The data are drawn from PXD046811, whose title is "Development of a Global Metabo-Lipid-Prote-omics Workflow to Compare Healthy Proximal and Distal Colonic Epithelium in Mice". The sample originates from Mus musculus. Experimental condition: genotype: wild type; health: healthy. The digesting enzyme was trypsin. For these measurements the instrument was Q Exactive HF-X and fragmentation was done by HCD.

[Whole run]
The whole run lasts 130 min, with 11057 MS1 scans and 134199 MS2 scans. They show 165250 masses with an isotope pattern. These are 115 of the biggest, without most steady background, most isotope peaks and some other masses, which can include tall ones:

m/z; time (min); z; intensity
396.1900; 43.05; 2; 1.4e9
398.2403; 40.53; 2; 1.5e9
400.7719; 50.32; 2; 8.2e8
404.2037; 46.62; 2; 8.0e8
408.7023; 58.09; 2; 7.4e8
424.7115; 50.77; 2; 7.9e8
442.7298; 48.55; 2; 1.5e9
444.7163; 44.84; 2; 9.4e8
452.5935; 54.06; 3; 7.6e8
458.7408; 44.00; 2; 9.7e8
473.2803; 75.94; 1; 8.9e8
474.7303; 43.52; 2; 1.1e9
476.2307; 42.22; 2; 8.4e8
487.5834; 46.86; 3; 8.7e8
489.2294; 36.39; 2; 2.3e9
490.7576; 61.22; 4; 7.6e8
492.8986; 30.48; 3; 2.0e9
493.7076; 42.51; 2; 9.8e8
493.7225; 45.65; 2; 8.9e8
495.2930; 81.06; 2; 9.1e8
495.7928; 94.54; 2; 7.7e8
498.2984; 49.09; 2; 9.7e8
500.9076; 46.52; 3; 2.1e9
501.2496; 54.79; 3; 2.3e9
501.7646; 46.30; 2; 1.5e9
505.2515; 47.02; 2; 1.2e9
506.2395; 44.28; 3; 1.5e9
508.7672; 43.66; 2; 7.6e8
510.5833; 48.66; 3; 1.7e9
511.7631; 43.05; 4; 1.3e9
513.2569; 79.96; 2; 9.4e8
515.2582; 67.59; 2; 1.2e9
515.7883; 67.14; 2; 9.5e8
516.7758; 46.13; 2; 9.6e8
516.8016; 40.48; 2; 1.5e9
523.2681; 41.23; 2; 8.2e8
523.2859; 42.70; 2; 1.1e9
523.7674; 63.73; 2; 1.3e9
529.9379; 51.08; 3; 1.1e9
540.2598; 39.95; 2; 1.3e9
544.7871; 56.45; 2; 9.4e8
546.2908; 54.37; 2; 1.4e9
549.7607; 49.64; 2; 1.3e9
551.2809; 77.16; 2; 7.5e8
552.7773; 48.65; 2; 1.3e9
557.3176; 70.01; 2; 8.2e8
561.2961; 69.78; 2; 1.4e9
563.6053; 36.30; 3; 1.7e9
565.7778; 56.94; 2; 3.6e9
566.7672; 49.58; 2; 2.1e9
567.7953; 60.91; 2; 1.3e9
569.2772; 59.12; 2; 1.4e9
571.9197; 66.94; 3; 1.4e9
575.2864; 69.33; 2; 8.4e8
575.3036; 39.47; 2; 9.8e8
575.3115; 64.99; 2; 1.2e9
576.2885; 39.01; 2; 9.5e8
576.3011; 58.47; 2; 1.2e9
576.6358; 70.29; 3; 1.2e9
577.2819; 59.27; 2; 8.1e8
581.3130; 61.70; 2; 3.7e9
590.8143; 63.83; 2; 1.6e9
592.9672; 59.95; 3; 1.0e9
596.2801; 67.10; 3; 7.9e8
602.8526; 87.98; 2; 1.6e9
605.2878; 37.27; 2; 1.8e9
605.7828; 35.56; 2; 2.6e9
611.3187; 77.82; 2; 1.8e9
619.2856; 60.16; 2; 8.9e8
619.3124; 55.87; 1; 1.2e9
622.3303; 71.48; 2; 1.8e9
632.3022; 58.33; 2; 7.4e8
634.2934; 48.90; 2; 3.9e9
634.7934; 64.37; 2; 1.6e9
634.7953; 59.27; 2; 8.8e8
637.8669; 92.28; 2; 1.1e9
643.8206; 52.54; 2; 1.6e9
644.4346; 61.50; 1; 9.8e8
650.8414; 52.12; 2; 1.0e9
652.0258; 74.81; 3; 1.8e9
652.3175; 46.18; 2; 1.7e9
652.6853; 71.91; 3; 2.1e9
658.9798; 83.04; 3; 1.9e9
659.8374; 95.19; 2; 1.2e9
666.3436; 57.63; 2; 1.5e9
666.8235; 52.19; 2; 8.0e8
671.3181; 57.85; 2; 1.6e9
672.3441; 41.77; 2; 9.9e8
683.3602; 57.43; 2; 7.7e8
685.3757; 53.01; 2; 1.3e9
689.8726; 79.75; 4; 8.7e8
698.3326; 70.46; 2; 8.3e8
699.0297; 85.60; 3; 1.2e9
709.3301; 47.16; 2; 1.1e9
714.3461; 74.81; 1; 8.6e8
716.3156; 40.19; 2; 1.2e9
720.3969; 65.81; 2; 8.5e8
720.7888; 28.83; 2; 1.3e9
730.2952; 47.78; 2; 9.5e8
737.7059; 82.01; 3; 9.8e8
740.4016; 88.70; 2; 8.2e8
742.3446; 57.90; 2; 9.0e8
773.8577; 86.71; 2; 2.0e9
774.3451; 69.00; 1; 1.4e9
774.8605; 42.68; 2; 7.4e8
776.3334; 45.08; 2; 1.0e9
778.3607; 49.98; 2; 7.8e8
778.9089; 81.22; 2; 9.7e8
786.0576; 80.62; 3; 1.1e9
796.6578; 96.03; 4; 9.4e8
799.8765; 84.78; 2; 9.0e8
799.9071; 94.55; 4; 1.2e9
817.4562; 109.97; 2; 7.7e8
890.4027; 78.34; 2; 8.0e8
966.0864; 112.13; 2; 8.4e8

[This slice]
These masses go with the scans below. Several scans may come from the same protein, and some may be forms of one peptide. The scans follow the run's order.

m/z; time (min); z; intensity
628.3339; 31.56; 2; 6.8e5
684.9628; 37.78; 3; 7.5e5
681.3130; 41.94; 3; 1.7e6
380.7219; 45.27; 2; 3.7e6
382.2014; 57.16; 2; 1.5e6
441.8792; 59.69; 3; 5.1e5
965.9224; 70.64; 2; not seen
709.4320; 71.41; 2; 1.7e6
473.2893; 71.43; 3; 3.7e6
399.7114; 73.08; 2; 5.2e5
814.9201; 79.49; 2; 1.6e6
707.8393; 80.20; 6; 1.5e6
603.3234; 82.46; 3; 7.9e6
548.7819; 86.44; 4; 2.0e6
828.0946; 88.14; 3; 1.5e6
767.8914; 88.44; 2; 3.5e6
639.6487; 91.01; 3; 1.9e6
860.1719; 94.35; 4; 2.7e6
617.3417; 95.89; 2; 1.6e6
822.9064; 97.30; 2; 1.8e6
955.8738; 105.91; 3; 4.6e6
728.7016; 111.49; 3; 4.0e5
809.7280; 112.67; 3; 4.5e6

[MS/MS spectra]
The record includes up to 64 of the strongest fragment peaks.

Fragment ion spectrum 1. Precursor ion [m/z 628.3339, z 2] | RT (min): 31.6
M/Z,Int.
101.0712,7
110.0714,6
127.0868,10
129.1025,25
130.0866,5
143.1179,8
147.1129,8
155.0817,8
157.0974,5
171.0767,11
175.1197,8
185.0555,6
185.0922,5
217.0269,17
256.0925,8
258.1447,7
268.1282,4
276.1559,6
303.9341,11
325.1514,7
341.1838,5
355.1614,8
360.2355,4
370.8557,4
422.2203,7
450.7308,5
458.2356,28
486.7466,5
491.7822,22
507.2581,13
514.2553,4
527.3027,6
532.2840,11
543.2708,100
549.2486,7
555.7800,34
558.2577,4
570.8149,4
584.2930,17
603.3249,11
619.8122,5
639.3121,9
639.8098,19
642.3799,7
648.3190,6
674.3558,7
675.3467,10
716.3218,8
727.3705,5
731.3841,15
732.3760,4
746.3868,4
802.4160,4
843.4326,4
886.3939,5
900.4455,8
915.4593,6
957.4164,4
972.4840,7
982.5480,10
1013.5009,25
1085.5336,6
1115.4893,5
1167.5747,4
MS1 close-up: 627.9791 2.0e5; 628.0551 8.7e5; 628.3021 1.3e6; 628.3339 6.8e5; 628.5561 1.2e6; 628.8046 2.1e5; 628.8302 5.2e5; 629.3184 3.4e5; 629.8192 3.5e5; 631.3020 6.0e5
Candidates, best first:
1. DSAPDKPVAVEK, probability 0.90
Interpreted peaks: y1 = 147.1129, y2 = 276.1559, y6 = 642.3799, y9 = 982.5480, y9++ = 491.7822, y10++ = 527.3027, y11++ = 570.8149, y1-H2O = 129.1025, y1-NH3 = 130.0866, y2-H2O = 258.1447, b2-H2O = 185.0555, b3-H2O = 256.0925, p-NH3++ = 619.8122

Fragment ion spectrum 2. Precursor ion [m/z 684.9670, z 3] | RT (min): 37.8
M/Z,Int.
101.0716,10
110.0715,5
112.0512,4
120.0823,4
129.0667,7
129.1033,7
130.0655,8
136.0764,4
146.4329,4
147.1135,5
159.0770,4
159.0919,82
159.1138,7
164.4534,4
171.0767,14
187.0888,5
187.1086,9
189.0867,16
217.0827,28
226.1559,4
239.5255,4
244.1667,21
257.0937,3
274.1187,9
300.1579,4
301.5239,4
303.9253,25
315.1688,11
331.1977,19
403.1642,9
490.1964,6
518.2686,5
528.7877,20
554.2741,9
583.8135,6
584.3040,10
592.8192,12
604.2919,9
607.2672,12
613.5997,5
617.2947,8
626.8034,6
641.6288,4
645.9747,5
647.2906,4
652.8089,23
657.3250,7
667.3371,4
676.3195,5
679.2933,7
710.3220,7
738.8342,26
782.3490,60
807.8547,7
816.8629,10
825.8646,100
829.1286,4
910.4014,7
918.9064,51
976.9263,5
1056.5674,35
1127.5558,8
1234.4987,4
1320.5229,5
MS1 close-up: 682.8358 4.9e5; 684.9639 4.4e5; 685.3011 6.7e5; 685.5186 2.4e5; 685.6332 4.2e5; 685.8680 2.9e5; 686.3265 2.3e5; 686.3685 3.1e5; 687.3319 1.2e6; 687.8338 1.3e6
Candidates, best first:
1. TDWSSGDASRPSSDSADSPK, probability 0.99
Interpreted peaks: y1 = 147.1135, y2 = 244.1667, y3 = 331.1977, y6 = 604.2919, y12++ = 617.2947, y13++ = 652.8089, y14++ = 710.3220, y15++ = 738.8342, y16++ = 782.3490, y17++ = 825.8646, y18++ = 918.9064, b2 = 217.0827, b3 = 403.1642, b4 = 490.1964, y1-H2O = 129.1033, y2-H2O = 226.1559, y17-H2O++ = 816.8629, y18-NH3++ = 910.4014, a2 = 189.0867, p-NH3+++ = 679.2933, int(AS) = 159.0770, int(WS) = 274.1187, imm(W) = 159.0919

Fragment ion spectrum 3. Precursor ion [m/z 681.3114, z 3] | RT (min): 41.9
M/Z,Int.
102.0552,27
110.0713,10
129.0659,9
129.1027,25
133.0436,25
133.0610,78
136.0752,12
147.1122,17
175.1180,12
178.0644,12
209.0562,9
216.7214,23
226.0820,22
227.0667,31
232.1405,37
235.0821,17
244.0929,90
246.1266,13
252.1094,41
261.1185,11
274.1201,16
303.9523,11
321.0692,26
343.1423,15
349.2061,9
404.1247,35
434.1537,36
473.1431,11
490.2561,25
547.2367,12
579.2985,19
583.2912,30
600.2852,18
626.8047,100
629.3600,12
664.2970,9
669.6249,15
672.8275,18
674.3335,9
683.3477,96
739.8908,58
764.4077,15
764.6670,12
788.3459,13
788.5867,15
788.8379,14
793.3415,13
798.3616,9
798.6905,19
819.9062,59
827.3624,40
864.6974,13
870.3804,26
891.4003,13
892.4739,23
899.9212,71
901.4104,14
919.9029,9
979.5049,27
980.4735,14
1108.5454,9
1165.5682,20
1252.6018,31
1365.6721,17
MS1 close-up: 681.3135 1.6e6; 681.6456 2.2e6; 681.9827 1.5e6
Candidates, best first:
1. DQC[Carbamidomethyl]C[Carbamidomethyl]IISGESGAGKTETTK, probability 0.99
Interpreted peaks: y1 = 147.1122, y3 = 349.2061, y5 = 579.2985, y7 = 764.4077, y9 = 892.4739, y10 = 979.5049, y10++ = 490.2561, y11 = 1108.5454, y12 = 1165.5682, y12++ = 583.2912, y13 = 1252.6018, y13++ = 626.8047, y14 = 1365.6721, y14++ = 683.3477, y15++ = 739.8908, y16++ = 819.9062, y17++ = 899.9212, y17+++ = 600.2852, b2 = 244.0929, b3 = 404.1247, y1-H2O = 129.1027, y14-H2O++ = 674.3335, y17-NH3++ = 891.4003, b2-H2O = 226.0820, b2-NH3 = 227.0667, int(GA) = 129.0659, int(C[Carbamidomethyl]I-CO) = 246.1266, int(C[Carbamidomethyl]I) = 274.1201, int(C[Carbamidomethyl]C[Carbamidomethyl]) = 321.0692, int(C[Carbamidomethyl]C[Carbamidomethyl]I) = 434.1537, int(C[Carbamidomethyl]C[Carbamidomethyl]II) = 547.2367, imm(E) = 102.0552, imm(C(cam)) = 133.0436

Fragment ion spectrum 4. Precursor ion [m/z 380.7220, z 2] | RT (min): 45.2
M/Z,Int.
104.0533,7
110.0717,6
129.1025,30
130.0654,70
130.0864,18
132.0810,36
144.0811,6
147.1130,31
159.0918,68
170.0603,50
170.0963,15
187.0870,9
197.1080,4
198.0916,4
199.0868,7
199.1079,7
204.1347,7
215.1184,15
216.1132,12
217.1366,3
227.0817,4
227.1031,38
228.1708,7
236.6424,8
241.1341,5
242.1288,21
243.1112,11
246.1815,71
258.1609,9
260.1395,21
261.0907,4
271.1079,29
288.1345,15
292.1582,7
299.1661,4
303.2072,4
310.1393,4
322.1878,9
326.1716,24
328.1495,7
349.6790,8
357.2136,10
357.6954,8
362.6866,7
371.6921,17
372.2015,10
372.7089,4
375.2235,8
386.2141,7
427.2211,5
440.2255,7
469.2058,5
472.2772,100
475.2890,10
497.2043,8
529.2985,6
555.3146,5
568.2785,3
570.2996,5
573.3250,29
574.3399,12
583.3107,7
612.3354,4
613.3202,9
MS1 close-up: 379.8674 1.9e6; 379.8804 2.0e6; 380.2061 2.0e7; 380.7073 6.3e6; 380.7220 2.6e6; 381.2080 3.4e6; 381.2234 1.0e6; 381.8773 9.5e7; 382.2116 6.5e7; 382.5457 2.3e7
Candidates, best first:
1. WVTAVGK, probability 0.75
2. SVTPEVK via the M+1 peak, probability 0.15
More than one peptide fits the precursor and some of the fragments.
Interpreted peaks under the best match: y1 = 147.1130, y2 = 204.1347, y3 = 303.2072, y5 = 475.2890, y1-H2O = 129.1025, y1-NH3 = 130.0864, y4-NH3 = 357.2136, b4-H2O = 440.2255, a2 = 258.1609, p-NH3++ = 372.2015, imm(W) = 159.0918

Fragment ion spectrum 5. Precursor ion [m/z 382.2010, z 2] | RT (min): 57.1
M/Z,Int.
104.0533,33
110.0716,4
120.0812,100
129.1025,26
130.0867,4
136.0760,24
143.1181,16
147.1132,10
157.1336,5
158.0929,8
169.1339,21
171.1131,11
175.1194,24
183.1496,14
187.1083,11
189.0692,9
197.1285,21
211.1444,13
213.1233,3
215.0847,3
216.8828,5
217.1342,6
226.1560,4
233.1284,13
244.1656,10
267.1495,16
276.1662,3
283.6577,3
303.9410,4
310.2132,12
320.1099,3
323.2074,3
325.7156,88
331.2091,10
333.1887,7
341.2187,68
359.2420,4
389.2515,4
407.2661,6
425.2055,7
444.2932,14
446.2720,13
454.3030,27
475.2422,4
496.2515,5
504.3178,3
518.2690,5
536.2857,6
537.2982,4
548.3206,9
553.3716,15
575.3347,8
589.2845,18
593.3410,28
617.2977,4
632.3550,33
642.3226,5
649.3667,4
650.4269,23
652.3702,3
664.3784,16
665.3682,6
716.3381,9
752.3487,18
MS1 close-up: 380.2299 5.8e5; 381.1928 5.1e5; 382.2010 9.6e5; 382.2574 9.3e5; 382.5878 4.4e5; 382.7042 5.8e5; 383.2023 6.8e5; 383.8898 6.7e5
Candidates, best first:
1. MGMLGVR, probability 0.99
Interpreted peaks: y1 = 175.1194, y3 = 331.2091, y4 = 444.2932, y5 = 575.3347, y6 = 632.3550, b2 = 189.0692, b3 = 320.1099, b6 = 589.2845, y1-NH3 = 158.0929, imm(M) = 104.0533

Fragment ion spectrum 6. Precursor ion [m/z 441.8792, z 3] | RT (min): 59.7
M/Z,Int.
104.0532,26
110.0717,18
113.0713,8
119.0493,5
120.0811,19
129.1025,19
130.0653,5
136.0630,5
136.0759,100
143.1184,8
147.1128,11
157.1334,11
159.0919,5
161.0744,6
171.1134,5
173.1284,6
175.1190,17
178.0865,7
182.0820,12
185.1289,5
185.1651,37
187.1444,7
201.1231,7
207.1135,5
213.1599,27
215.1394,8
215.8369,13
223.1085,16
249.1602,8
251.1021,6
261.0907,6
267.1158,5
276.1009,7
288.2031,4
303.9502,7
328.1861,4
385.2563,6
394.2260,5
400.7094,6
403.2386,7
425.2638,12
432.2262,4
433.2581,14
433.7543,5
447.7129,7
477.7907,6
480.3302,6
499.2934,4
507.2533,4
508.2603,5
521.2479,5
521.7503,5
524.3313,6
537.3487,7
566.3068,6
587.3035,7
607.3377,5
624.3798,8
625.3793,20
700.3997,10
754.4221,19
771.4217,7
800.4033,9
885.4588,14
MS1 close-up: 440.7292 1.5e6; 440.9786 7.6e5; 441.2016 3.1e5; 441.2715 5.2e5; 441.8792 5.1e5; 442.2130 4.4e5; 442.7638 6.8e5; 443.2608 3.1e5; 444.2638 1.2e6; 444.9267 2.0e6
Candidates, best first:
1. YSGMMETVHIR, probability 0.99
Interpreted peaks: y1 = 175.1190, y2 = 288.2031, y3 = 425.2638, y4 = 524.3313, y5 = 625.3793, y6 = 754.4221, y7 = 885.4588, b2 = 251.1021, a2 = 223.1085, int(SGM) = 276.1009, imm(M) = 104.0532, imm(H) = 110.0717, imm(Y) = 136.0759

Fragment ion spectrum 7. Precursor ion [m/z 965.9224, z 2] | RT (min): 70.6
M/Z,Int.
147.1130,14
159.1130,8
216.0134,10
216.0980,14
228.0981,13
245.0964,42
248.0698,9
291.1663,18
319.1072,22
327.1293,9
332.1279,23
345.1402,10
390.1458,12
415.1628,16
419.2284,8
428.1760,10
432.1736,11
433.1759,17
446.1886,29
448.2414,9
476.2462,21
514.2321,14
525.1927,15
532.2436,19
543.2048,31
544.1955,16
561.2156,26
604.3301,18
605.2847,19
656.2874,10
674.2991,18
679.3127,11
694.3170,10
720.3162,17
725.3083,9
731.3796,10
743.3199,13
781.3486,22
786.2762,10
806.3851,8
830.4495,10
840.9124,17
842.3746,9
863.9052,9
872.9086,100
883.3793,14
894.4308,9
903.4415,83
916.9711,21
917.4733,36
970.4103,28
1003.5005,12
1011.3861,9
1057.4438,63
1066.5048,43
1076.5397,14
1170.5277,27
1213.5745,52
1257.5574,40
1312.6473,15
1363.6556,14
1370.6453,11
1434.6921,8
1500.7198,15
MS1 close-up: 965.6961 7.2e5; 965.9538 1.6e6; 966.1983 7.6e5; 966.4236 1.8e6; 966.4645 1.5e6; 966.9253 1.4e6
Candidates, best first:
1. [Acetyl]-STNTDLSLSSYDEGQGSK, probability 0.90
Interpreted peaks: y1 = 147.1130, y3 = 291.1663, y4 = 419.2284, y5 = 476.2462, y6 = 605.2847, y7 = 720.3162, y8 = 883.3793, y9 = 970.4103, y10 = 1057.4438, y11 = 1170.5277, y12 = 1257.5574, y13 = 1370.6453, b3 = 345.1402, b4 = 446.1886, b5 = 561.2156, b6 = 674.2991, y16-NH3++ = 842.3746, b3-H2O = 327.1293, b4-H2O = 428.1760, b5-H2O = 543.2048, b6-H2O = 656.2874, b7-H2O = 743.3199, int(TNTD) = 432.1736
Further peaks fit a co-eluting peptide: SVPM[Oxidation]STVFYPSDGVATEK, charge 2, m/z 965.96; its peaks: y4 = 448.2414, y6 = 604.3301, y8 = 806.3851, y9 = 903.4415, y10 = 1066.5048, y11 = 1213.5745, y12 = 1312.6473, y14 = 1500.7198

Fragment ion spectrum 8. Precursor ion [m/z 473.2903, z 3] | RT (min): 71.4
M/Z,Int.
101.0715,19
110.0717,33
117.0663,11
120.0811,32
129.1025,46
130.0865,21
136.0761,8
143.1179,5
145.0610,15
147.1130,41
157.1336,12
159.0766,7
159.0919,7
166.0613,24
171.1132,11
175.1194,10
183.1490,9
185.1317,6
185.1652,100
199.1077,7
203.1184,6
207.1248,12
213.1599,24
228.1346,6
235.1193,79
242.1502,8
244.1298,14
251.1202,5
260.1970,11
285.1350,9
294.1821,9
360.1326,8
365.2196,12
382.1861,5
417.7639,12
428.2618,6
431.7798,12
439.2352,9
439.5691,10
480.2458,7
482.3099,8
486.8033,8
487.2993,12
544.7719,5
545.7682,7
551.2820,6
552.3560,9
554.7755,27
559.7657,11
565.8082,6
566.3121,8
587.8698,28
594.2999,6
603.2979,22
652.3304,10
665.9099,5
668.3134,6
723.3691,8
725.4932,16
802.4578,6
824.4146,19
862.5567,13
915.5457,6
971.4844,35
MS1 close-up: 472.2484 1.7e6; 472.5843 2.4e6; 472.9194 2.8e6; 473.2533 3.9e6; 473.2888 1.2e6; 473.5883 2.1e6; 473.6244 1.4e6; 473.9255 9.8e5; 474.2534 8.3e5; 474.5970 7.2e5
Candidates, best first:
1. SGVALQHGPVVLLK, probability 0.99
Interpreted peaks: y1 = 147.1130, y2 = 260.1970, y7 = 725.4932, y8 = 862.5567, y8++ = 431.7798, y10++ = 552.3560, y11++ = 587.8698, y13++ = 665.9099, b2 = 145.0610, b3 = 244.1298, y1-H2O = 129.1025, y1-NH3 = 130.0865, y9-NH3++ = 487.2993, a2 = 117.0663, int(GVA) = 228.1346, imm(Q) = 101.0715, imm(H) = 110.0717

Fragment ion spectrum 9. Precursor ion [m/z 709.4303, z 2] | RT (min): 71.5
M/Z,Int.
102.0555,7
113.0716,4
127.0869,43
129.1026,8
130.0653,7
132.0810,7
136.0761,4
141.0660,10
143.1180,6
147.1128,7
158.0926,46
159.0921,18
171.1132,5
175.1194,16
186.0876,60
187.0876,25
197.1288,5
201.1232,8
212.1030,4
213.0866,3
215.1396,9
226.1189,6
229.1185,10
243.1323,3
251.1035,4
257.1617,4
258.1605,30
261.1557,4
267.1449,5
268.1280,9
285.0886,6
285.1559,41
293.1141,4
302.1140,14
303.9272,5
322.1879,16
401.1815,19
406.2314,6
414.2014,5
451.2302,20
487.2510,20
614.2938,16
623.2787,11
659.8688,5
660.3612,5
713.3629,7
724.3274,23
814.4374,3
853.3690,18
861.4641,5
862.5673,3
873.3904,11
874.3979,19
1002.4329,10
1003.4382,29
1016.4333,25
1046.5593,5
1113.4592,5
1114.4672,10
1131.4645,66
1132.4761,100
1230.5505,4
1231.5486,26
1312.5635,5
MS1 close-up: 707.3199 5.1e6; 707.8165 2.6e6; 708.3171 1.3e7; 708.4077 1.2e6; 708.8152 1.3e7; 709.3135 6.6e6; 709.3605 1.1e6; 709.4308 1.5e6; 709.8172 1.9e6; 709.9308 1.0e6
Candidates, best first:
1. SGVALQHGPVVLLK, probability 0.55
Interpreted peaks: y1 = 147.1128, y8 = 862.5673, y1-H2O = 129.1026, b3-H2O = 226.1189
Further peaks fit a co-eluting peptide: NAVEEC[Carbamidomethyl]VYEFR, charge 2, m/z 708.31; its peaks: y1 = 175.1194, b2 = 186.0876, b3 = 285.1559, y2 = 322.1879, b4 = 414.2014, y3 = 451.2302, y4 = 614.2938, y5 = 713.3629, y6 = 873.3904, y7 = 1002.4329, y9 = 1230.5505

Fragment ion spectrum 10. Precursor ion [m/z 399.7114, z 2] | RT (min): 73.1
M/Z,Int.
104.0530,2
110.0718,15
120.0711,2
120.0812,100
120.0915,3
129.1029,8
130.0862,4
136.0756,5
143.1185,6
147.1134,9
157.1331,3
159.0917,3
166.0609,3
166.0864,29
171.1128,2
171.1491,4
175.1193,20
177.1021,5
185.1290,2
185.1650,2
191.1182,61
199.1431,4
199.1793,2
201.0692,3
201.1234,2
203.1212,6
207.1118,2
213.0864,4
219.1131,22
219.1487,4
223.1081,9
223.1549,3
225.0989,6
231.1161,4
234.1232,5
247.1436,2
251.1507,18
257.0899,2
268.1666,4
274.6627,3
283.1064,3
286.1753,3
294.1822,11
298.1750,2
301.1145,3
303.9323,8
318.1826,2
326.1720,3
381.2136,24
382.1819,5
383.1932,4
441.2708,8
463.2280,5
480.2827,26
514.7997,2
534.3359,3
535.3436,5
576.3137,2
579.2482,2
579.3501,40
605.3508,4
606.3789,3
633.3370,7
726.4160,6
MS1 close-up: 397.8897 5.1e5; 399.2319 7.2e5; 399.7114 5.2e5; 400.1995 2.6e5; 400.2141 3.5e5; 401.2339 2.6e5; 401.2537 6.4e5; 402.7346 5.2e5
Candidates, best first:
1. LHPDLGF, probability 0.90
Interpreted peaks: y1 = 166.0864, y2 = 223.1081, b2 = 251.1507, b4 = 463.2280, b5 = 576.3137, b6 = 633.3370, a2 = 223.1549, int(PDL) = 326.1720, int(PDLG) = 383.1932, imm(H) = 110.0718, imm(F) = 120.0812
Further peaks fit a co-eluting peptide: AFVVSFK, charge 2, m/z 399.23; its peaks: y1 = 147.1134, b2 = 219.1131, y2 = 294.1822, b3 = 318.1826, y3 = 381.2136, y4 = 480.2827, y5 = 579.3501, y6 = 726.4160

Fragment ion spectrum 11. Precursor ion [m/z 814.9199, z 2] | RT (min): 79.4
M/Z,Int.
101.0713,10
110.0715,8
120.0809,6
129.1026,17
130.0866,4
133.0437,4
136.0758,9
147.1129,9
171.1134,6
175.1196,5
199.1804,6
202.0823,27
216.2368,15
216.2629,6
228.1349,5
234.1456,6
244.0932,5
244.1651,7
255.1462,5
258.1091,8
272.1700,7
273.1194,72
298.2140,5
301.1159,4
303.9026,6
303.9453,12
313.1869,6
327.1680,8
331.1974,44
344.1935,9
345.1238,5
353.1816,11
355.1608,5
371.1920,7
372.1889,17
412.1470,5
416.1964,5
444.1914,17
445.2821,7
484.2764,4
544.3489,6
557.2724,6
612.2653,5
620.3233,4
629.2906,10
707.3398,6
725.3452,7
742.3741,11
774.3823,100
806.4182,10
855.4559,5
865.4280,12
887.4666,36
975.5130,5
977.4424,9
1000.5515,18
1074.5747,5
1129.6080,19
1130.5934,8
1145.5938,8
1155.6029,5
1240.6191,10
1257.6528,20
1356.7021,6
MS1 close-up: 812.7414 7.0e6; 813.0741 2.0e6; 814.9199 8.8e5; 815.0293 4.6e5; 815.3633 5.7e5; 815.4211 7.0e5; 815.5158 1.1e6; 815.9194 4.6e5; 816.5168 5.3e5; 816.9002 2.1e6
Candidates, best first:
1. SNAVQELLPSC[Carbamidomethyl]VPSK, probability 0.99
Interpreted peaks: y1 = 147.1129, y2 = 234.1456, y3 = 331.1974, y7 = 774.3823, y8 = 887.4666, y9 = 1000.5515, y11 = 1257.6528, b2 = 202.0823, b3 = 273.1194, b4 = 372.1889, b6 = 629.2906, b7 = 742.3741, b8 = 855.4559, y1-H2O = 129.1026, y1-NH3 = 130.0866, y3-H2O = 313.1869, y11-NH3 = 1240.6191, y11-H2O++ = 620.3233, b4-NH3 = 355.1608, b6-NH3 = 612.2653, b7-NH3 = 725.3452, a4 = 344.1935, int(AV) = 171.1134, int(VQ) = 228.1349, int(QE) = 258.1091, int(PSC[Carbamidomethyl]) = 345.1238, int(QEL-H2O) = 353.1816, int(QEL) = 371.1920, int(PSC[Carbamidomethyl]V) = 444.1914, int(QELL) = 484.2764, imm(Q) = 101.0713, imm(C(cam)) = 133.0437

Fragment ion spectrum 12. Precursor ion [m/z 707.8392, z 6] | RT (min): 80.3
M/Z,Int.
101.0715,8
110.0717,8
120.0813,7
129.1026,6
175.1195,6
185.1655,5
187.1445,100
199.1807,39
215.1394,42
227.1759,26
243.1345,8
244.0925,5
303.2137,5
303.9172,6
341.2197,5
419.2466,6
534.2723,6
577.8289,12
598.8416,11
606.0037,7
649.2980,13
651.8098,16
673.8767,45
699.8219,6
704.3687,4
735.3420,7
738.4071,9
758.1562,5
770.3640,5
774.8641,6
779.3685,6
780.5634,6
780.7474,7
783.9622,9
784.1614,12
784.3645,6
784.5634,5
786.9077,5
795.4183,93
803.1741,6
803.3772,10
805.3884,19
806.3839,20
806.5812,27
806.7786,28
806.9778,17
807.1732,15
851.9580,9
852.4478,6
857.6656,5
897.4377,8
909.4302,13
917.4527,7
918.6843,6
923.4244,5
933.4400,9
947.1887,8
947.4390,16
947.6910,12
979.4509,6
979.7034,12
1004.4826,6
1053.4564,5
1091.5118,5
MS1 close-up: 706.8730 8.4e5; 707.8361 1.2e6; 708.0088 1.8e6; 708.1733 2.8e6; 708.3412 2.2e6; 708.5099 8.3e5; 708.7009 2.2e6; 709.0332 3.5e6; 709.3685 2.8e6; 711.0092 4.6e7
Candidates, best first:
1. TLIEDDEGKEHWVHAEDLSTLRPMHPNSAQGVDDMIR, probability 0.90
Interpreted peaks: y1 = 175.1195, y3 = 419.2466, y4 = 534.2723, y5 = 649.2980, y7 = 805.3884, y8 = 933.4400, y9 = 1004.4826, y10 = 1091.5118, y12++ = 651.8098, y24+++ = 897.4377, b2 = 215.1394, a2 = 187.1445, imm(Q) = 101.0715, imm(H) = 110.0717

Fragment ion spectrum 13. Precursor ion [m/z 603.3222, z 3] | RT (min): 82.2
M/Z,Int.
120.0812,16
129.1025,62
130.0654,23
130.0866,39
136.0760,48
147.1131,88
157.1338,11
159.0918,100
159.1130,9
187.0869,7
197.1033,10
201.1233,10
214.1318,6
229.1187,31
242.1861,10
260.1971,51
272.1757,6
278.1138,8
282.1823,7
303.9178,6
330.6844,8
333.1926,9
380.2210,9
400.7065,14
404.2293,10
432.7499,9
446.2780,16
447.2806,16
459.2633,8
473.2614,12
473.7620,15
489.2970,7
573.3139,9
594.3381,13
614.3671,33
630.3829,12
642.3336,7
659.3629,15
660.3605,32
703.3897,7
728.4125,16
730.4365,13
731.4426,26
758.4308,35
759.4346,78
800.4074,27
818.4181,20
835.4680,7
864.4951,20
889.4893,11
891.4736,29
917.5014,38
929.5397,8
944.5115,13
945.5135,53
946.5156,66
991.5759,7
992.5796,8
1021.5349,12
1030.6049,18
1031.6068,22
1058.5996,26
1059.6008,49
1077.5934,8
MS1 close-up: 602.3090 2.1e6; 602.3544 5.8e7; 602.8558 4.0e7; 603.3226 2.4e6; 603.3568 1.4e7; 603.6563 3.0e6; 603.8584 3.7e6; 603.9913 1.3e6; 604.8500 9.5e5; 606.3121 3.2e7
Candidates, best first:
1. RPVGYSASVYNPLAWK, probability 0.99
Interpreted peaks: y1 = 147.1131, y2 = 333.1926, y3 = 404.2293, y5 = 614.3671, y6 = 728.4125, y7 = 891.4736, b5 = 573.3139, b8 = 818.4181, y1-H2O = 129.1025, y1-NH3 = 130.0866, b6-H2O = 642.3336, b8-H2O = 800.4074, b8-H2O++ = 400.7065, int(PLA) = 282.1823, imm(Y) = 136.0760, imm(W) = 159.0918

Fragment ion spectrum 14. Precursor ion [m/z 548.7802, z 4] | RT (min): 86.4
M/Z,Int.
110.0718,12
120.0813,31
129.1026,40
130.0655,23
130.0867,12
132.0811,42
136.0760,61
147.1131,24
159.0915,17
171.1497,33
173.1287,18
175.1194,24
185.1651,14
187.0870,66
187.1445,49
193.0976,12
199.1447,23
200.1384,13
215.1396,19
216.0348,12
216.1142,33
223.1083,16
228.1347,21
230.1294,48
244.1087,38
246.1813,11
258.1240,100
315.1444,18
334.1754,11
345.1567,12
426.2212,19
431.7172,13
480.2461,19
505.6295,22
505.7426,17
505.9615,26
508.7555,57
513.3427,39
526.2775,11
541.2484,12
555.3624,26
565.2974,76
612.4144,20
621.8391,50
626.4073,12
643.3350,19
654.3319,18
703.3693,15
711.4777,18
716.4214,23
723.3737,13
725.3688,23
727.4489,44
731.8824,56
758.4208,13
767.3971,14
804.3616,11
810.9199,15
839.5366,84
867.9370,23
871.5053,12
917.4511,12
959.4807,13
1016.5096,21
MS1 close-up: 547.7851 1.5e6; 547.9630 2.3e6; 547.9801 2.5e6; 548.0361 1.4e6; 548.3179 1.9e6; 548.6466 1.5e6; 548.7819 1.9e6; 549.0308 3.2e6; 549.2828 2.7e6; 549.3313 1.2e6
Candidates, best first:
1. GWTLNSAGYLLGPHAIDNHR, probability 0.99
Interpreted peaks: y1 = 175.1194, y3 = 426.2212, y4 = 541.2484, y5 = 654.3319, y6 = 725.3688, y7++ = 431.7172, y8 = 959.4807, y8++ = 480.2461, y9 = 1016.5096, y9++ = 508.7555, y10++ = 565.2974, y11++ = 621.8391, y12++ = 703.3693, y13++ = 731.8824, y14++ = 767.3971, y15++ = 810.9199, y16++ = 867.9370, b2 = 244.1087, b3 = 345.1567, y13-NH3++ = 723.3737, a2 = 216.1142, int(GYL) = 334.1754, imm(H) = 110.0718, imm(Y) = 136.0760, imm(W) = 159.0915

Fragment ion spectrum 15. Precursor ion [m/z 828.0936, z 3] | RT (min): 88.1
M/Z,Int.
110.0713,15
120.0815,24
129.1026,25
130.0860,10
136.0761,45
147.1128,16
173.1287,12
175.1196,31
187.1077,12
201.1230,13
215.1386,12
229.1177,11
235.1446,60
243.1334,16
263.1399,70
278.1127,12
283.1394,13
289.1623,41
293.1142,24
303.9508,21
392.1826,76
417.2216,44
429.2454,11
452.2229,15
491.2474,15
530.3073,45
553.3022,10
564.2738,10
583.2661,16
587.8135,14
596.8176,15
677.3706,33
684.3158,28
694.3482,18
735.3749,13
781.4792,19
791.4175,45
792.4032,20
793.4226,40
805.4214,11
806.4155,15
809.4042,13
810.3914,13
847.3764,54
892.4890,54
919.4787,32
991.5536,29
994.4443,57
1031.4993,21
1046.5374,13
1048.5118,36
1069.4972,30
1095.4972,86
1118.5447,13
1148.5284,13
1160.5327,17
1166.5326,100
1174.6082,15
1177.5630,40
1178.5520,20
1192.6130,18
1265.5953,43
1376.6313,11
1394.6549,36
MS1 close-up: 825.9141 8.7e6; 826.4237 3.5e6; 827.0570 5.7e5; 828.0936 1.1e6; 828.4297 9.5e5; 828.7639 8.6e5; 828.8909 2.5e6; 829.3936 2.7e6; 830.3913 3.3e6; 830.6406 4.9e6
Candidates, best first:
1. LENSHLVVVNSLEEQNFLQNR, probability 0.99
Interpreted peaks: y1 = 175.1196, y2 = 289.1623, y3 = 417.2216, y4 = 530.3073, y5 = 677.3706, y6 = 791.4175, y7 = 919.4787, y8 = 1048.5118, y9 = 1177.5630, b2 = 243.1334, b6 = 694.3482, b7 = 793.4226, b8 = 892.4890, b9 = 991.5536, b10++ = 553.3022, b11 = 1192.6130, b11++ = 596.8176, y8-NH3 = 1031.4993, y9-NH3 = 1160.5327, b11-H2O = 1174.6082, b11-H2O++ = 587.8135, a2 = 215.1386, imm(H) = 110.0713, imm(F) = 120.0815
Further peaks fit a co-eluting peptide: VYEVATFYTMYNR, charge 2, m/z 828.89; its peaks: b2 = 263.1399, b3 = 392.1826, y3 = 452.2229, b4 = 491.2474, y4 = 583.2661, y5 = 684.3158, y6 = 847.3764, y7 = 994.4443, y8 = 1095.4972, y9 = 1166.5326, y10 = 1265.5953

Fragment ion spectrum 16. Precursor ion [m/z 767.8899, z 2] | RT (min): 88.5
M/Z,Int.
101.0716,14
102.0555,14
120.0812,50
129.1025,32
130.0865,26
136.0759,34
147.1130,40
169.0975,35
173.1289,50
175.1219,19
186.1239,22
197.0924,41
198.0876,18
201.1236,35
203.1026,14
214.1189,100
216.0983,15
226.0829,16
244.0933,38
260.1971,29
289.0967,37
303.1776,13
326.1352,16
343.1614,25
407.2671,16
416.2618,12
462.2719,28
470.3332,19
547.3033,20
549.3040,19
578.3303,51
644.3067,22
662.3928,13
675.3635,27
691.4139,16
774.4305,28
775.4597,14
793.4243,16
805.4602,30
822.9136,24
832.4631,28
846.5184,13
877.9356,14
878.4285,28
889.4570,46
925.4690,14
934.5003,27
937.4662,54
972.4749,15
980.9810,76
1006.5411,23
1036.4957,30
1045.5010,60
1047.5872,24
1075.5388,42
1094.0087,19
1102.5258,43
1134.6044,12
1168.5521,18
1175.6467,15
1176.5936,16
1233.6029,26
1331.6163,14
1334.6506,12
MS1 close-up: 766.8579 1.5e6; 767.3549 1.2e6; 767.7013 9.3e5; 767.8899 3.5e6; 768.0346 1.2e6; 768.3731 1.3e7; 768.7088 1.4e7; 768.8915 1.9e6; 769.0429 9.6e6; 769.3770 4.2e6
Candidates, best first:
1. SLTGTWDVQMLQR, probability 0.99
Interpreted peaks: y1 = 175.1219, y2 = 303.1776, y3 = 416.2618, y4 = 547.3033, y5 = 675.3635, y6 = 774.4305, y7 = 889.4570, y8 = 1075.5388, y9 = 1176.5936, y10 = 1233.6029, y11 = 1334.6506, b2 = 201.1236, a2 = 173.1289, imm(Q) = 101.0716
Further peaks fit a co-eluting peptide: GC[Carbamidomethyl]ALQC[Carbamidomethyl]AILSPAFK, charge 2, m/z 768.39; its peaks: y1 = 147.1130, b3 = 289.0967, y4 = 462.2719, y5 = 549.3040, y6 = 662.3928, y9 = 1006.5411, y10 = 1134.6044

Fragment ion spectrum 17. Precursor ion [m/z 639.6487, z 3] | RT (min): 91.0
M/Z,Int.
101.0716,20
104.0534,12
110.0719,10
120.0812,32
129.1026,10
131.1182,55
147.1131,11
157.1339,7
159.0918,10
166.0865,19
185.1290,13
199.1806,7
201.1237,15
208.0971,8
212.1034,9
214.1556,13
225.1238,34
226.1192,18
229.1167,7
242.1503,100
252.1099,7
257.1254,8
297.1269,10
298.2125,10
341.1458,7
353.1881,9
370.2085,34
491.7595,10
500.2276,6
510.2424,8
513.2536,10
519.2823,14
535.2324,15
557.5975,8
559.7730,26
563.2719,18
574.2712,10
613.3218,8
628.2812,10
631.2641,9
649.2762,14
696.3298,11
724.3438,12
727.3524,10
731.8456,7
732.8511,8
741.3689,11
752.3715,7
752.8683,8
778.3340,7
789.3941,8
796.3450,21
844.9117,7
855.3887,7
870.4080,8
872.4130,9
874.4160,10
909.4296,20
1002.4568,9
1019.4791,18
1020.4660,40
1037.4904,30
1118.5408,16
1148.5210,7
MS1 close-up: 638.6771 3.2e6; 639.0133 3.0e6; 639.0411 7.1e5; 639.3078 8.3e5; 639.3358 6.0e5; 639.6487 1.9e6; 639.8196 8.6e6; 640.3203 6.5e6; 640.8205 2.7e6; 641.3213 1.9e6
Candidates, best first: no confident match

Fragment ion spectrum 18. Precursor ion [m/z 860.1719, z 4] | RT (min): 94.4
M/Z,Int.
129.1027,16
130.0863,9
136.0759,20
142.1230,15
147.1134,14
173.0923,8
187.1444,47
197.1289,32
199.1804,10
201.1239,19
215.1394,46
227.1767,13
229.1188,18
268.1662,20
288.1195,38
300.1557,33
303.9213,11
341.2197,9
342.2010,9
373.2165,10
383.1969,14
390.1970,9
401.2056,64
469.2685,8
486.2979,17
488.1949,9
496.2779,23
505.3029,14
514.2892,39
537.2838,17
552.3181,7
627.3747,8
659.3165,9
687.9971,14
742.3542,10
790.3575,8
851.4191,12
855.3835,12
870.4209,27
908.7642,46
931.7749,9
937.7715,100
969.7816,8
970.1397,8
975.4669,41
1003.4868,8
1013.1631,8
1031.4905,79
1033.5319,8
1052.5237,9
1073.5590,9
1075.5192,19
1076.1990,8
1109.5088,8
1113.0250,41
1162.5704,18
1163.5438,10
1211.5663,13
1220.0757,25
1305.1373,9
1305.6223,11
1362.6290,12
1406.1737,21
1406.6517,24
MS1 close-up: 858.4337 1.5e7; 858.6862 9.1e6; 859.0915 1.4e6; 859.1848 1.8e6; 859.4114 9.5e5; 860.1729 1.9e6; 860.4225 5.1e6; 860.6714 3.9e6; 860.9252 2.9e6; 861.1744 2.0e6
Candidates, best first:
1. ITADLLSN[Deamidated]GIDVYPQKEFDEDAEDRLVNEK, probability 0.90
Interpreted peaks: y1 = 147.1134, y3 = 390.1970, y9 = 1073.5590, y9++ = 537.2838, y11++ = 659.3165, y13++ = 790.3575, y17++ = 1031.4905, y17+++ = 687.9971, y18++ = 1113.0250, y18+++ = 742.3542, y19++ = 1162.5704, y20++ = 1220.0757, y21+++ = 851.4191, y22++ = 1305.1373, y22+++ = 870.4209, y23++ = 1362.6290, y23+++ = 908.7642, y24++ = 1406.1737, y24+++ = 937.7715, y25+++ = 975.4669, y26+++ = 1013.1631, b2 = 215.1394, b4 = 401.2056, b5 = 514.2892, b6 = 627.3747, y1-H2O = 129.1027, y1-NH3 = 130.0863, y20-NH3++ = 1211.5663, b2-H2O = 197.1289, b3-H2O = 268.1662, b4-H2O = 383.1969, b5-H2O = 496.2779, b19-NH3++ = 1052.5237, a2 = 187.1444, a5 = 486.2979, int(TA) = 173.0923, int(LL-CO) = 199.1804, int(LS) = 201.1239, int(LL) = 227.1767, int(DL) = 229.1188, int(TAD) = 288.1195, int(ADL) = 300.1557, int(DLL) = 342.2010, imm(Y) = 136.0759

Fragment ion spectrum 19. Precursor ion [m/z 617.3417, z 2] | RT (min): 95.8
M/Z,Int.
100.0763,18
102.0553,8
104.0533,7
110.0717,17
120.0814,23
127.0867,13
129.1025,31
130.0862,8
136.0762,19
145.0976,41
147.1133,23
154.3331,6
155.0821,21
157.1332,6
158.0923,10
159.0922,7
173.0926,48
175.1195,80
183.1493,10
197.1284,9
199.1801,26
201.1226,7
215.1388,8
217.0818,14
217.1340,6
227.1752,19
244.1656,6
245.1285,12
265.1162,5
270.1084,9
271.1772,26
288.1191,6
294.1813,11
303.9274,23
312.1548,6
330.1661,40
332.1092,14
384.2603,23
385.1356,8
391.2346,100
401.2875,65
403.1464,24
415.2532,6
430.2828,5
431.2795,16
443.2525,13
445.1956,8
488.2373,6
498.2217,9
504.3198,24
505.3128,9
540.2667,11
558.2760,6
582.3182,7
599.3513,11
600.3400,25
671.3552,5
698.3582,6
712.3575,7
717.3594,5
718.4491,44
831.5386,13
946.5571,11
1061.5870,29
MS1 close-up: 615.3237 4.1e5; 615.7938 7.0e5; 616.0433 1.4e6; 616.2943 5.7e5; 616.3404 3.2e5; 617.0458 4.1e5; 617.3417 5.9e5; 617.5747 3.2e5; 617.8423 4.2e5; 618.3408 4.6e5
Candidates, best first:
1. ATDDITLLPFK, probability 0.99
Interpreted peaks: y1 = 147.1133, y2 = 294.1813, y3 = 391.2346, y4 = 504.3198, y6 = 718.4491, y7 = 831.5386, y8 = 946.5571, y9 = 1061.5870, b2 = 173.0926, b3 = 288.1191, b4 = 403.1464, y1-H2O = 129.1025, y1-NH3 = 130.0862, b2-H2O = 155.0821, b3-H2O = 270.1084, b4-H2O = 385.1356, b5-H2O = 498.2217, b7-H2O = 712.3575, a2 = 145.0976, int(IT-H2O) = 197.1284, int(LL-CO) = 199.1801, int(IT) = 215.1388, int(TD) = 217.0818, int(PF-CO) = 217.1340, int(LL) = 227.1752, int(PF) = 245.1285, int(DIT-H2O) = 312.1548, int(DIT) = 330.1661, int(TDD) = 332.1092, int(DITL) = 443.2525, int(TDDI) = 445.1956, imm(F) = 120.0814

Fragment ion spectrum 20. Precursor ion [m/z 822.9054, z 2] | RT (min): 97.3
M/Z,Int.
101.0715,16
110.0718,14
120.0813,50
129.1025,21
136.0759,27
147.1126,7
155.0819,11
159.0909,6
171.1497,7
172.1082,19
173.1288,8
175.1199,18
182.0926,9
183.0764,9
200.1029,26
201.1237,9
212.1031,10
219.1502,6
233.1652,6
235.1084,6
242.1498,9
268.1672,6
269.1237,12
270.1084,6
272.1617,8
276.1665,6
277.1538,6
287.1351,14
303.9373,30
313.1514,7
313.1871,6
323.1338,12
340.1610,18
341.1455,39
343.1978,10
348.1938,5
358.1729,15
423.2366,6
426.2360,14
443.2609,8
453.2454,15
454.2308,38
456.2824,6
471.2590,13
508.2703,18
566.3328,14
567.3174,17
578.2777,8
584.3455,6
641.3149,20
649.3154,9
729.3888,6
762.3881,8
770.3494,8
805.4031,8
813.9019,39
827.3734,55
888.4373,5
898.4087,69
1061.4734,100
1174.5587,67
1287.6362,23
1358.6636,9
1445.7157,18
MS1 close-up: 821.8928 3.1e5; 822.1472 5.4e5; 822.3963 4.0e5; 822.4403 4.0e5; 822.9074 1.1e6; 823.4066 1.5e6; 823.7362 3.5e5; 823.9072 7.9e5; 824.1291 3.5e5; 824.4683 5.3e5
Candidates, best first:
1. QASALLYAGESMFTR, probability 0.99
Interpreted peaks: y1 = 175.1199, y2 = 276.1665, y3 = 423.2366, y5 = 641.3149, y6 = 770.3494, y7 = 827.3734, y8 = 898.4087, y9 = 1061.4734, y10 = 1174.5587, y11 = 1287.6362, y12 = 1358.6636, y13 = 1445.7157, b2 = 200.1029, b3 = 287.1351, b4 = 358.1729, b5 = 471.2590, b6 = 584.3455, b2-H2O = 182.0926, b2-NH3 = 183.0764, b3-H2O = 269.1237, b3-NH3 = 270.1084, b4-H2O = 340.1610, b4-NH3 = 341.1455, b5-H2O = 453.2454, b5-NH3 = 454.2308, b6-H2O = 566.3328, b6-NH3 = 567.3174, b7-H2O = 729.3888, a1 = 101.0715, a2 = 172.1082, a5 = 443.2609, p-H2O++ = 813.9019, int(YA) = 235.1084, int(SAL) = 272.1617, int(LY) = 277.1538, int(ASAL) = 343.1978, int(LYA) = 348.1938, imm(F) = 120.0813, imm(Y) = 136.0759

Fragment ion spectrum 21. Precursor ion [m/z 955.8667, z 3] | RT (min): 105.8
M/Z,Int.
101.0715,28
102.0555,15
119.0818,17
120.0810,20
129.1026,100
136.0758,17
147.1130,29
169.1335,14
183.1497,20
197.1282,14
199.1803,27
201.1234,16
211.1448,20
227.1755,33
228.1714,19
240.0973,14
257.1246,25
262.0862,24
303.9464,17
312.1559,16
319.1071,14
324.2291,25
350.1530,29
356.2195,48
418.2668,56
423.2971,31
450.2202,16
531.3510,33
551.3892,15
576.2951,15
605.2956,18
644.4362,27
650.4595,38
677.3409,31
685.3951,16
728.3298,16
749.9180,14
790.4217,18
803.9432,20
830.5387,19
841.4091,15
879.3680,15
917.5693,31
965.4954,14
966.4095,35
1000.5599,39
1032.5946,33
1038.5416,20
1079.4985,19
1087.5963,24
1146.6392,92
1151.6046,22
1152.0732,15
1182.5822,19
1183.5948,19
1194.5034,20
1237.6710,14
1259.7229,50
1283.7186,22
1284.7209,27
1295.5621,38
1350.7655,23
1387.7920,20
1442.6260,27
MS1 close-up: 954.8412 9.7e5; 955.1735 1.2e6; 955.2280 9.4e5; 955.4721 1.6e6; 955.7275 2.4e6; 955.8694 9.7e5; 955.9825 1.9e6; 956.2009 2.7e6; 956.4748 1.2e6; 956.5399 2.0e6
Candidates, best first:
1. KVPILVAQEGDSLQQLNDSSVIISALK, probability 0.99
Interpreted peaks: y1 = 147.1130, y4 = 418.2668, y5 = 531.3510, y6 = 644.4362, y8 = 830.5387, y9 = 917.5693, y10 = 1032.5946, y11 = 1146.6392, y12 = 1259.7229, y13 = 1387.7920, b2 = 228.1714, b5 = 551.3892, b6 = 650.4595, b12 = 1237.6710, b13 = 1350.7655, b15++ = 803.9432, y1-H2O = 129.1026, y4-NH3++ = 201.1234, y13-H2O++ = 685.3951, y14-NH3++ = 749.9180, b2-NH3 = 211.1448, int(PIL) = 324.2291, int(VPIL) = 423.2971, imm(Q) = 101.0715, imm(E) = 102.0555
Further peaks fit a co-eluting peptide: TC[Carbamidomethyl]GFDFGGNIIMFSTDK, charge 2, m/z 955.42; its peaks: b2 = 262.0862, b3 = 319.1071, y4 = 450.2202, y6 = 728.3298, y7 = 841.4091, y11 = 1182.5822

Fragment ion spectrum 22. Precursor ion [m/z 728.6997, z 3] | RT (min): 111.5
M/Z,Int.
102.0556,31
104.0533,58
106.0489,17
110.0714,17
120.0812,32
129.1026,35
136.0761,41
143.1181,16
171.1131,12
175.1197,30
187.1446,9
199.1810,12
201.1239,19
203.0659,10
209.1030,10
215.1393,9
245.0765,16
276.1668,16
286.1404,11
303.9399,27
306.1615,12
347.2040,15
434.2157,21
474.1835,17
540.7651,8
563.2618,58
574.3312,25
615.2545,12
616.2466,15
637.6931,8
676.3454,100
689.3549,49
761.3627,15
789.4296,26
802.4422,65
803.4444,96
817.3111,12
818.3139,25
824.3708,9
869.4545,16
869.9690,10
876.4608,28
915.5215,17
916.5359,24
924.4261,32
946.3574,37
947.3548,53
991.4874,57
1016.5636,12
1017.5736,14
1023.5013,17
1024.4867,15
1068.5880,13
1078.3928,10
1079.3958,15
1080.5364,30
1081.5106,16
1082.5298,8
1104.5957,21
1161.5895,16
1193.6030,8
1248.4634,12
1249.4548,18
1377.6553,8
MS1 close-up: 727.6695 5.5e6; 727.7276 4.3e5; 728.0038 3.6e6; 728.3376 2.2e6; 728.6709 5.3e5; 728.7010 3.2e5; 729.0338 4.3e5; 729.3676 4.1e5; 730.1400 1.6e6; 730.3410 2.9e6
Candidates, best first:
1. KAPMEFGYVGIDSILEQMR, probability 0.99
Interpreted peaks: y1 = 175.1197, y2 = 306.1615, y3 = 434.2157, y4 = 563.2618, y5 = 676.3454, y6 = 789.4296, y7 = 876.4608, y8 = 991.4874, y10 = 1161.5895, b7 = 761.3627, b8 = 924.4261, b9 = 1023.5013, b10 = 1080.5364, b10++ = 540.7651, b11 = 1193.6030, y3-NH3++ = 209.1030, b13-H2O = 1377.6553, int(GID) = 286.1404, imm(E) = 102.0556, imm(M) = 104.0533, imm(F) = 120.0812, imm(Y) = 136.0761

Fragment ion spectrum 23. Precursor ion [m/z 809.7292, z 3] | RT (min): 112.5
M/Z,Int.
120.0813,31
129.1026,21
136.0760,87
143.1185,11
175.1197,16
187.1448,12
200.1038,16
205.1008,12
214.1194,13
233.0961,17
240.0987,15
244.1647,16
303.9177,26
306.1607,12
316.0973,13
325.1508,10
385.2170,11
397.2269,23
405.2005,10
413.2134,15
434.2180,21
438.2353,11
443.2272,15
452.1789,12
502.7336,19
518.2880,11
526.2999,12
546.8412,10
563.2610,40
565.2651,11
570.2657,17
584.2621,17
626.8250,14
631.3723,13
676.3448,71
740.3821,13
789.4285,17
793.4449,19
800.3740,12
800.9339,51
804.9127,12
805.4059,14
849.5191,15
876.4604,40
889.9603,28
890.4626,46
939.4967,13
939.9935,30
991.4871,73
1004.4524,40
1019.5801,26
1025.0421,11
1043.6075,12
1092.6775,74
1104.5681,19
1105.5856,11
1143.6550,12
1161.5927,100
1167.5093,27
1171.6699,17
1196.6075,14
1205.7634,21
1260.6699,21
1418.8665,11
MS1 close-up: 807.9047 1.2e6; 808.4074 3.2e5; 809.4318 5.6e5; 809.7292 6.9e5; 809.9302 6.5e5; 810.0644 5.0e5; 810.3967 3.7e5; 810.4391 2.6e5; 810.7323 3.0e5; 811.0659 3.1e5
Against scan 22, the neutral mass is about 243.09 Da heavier. Recurring here: that scan's y2, y3, y4, y5, y6, y7, y8 and y10. Shifted by that mass: that scan's b7 to 1004.4524 (b9 here), b8 to 1167.5093 (b10 here).
Candidates, best first:
1. NEKAPMEFGYVGIDSILEQMR, probability 0.99
Interpreted peaks: y1 = 175.1197, y2 = 306.1607, y3 = 434.2180, y4 = 563.2610, y5 = 676.3448, y6 = 789.4285, y7 = 876.4604, y8 = 991.4871, y9 = 1104.5681, y10 = 1161.5927, y11 = 1260.6699, b4 = 443.2272, b9 = 1004.4524, b9++ = 502.7336, b10 = 1167.5093, b10++ = 584.2621, y14-H2O++ = 805.4059, imm(F) = 120.0813, imm(Y) = 136.0760

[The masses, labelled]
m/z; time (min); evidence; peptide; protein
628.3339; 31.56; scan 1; DSAPDKPVAVEK; Ehmt1
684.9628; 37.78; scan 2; TDWSSGDASRPSSDSADSPK; Arhgef12
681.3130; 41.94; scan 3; DQC[Carbamidomethyl]C[Carbamidomethyl]IISGESGAGKTETTK; Myo7b
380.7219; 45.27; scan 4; WVTAVGK (uncertain); Ptges2, if the peptide is right
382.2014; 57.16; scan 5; MGMLGVR; Man2b2
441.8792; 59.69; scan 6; YSGMMETVHIR; Myo7b
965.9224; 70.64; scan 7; [Acetyl]-STNTDLSLSSYDEGQGSK; Higd1a
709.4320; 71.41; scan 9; SGVALQHGPVVLLK (uncertain); Man2b2, if the peptide is right
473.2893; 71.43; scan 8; SGVALQHGPVVLLK; Man2b2
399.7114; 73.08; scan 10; LHPDLGF; Scfd2
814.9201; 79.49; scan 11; SNAVQELLPSC[Carbamidomethyl]VPSK; Myo7b
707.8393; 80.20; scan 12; TLIEDDEGKEHWVHAEDLSTLRPMHPNSAQGVDDMIR; Myo7b
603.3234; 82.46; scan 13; RPVGYSASVYNPLAWK; Man2b2
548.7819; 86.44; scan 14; GWTLNSAGYLLGPHAIDNHR; Gal
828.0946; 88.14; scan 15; LENSHLVVVNSLEEQNFLQNR; Mgl2
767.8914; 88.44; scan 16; SLTGTWDVQMLQR; Man2b2
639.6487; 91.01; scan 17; not assigned; -
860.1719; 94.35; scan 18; ITADLLSN[Deamidated]GIDVYPQKEFDEDAEDRLVNEK; Septin9
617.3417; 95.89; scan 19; ATDDITLLPFK; Myo7b
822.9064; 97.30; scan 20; QASALLYAGESMFTR; Man2b2
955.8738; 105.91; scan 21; KVPILVAQEGDSLQQLNDSSVIISALK; Ptges2
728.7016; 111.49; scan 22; KAPMEFGYVGIDSILEQMR; Septin9
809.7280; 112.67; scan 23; NEKAPMEFGYVGIDSILEQMR; Septin9

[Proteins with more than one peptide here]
- Scans 3, 6, 11, 12 and 19: 5 peptides of Unconventional myosin-VIIb (Myo7b, Q99MZ6). These scans cover residues 36-72, 151-169, 677-687, 1342-1356 and 1511-1521 of its 2113 residues.
- Scans 5, 8, 13, 16 and 20: 5 peptides of Epididymis-specific alpha-mannosidase (Man2b2, O54782). These scans cover residues 374-388, 441-447, 483-498, 848-861 and 964-976 of its 1018 residues. Scan 9 may belong here too.
- Scans 18, 22 and 23: 3 peptides of Septin-9 (Septin9, Q80UG5). These scans cover residues 267-287 and 459-488 of its 583 residues.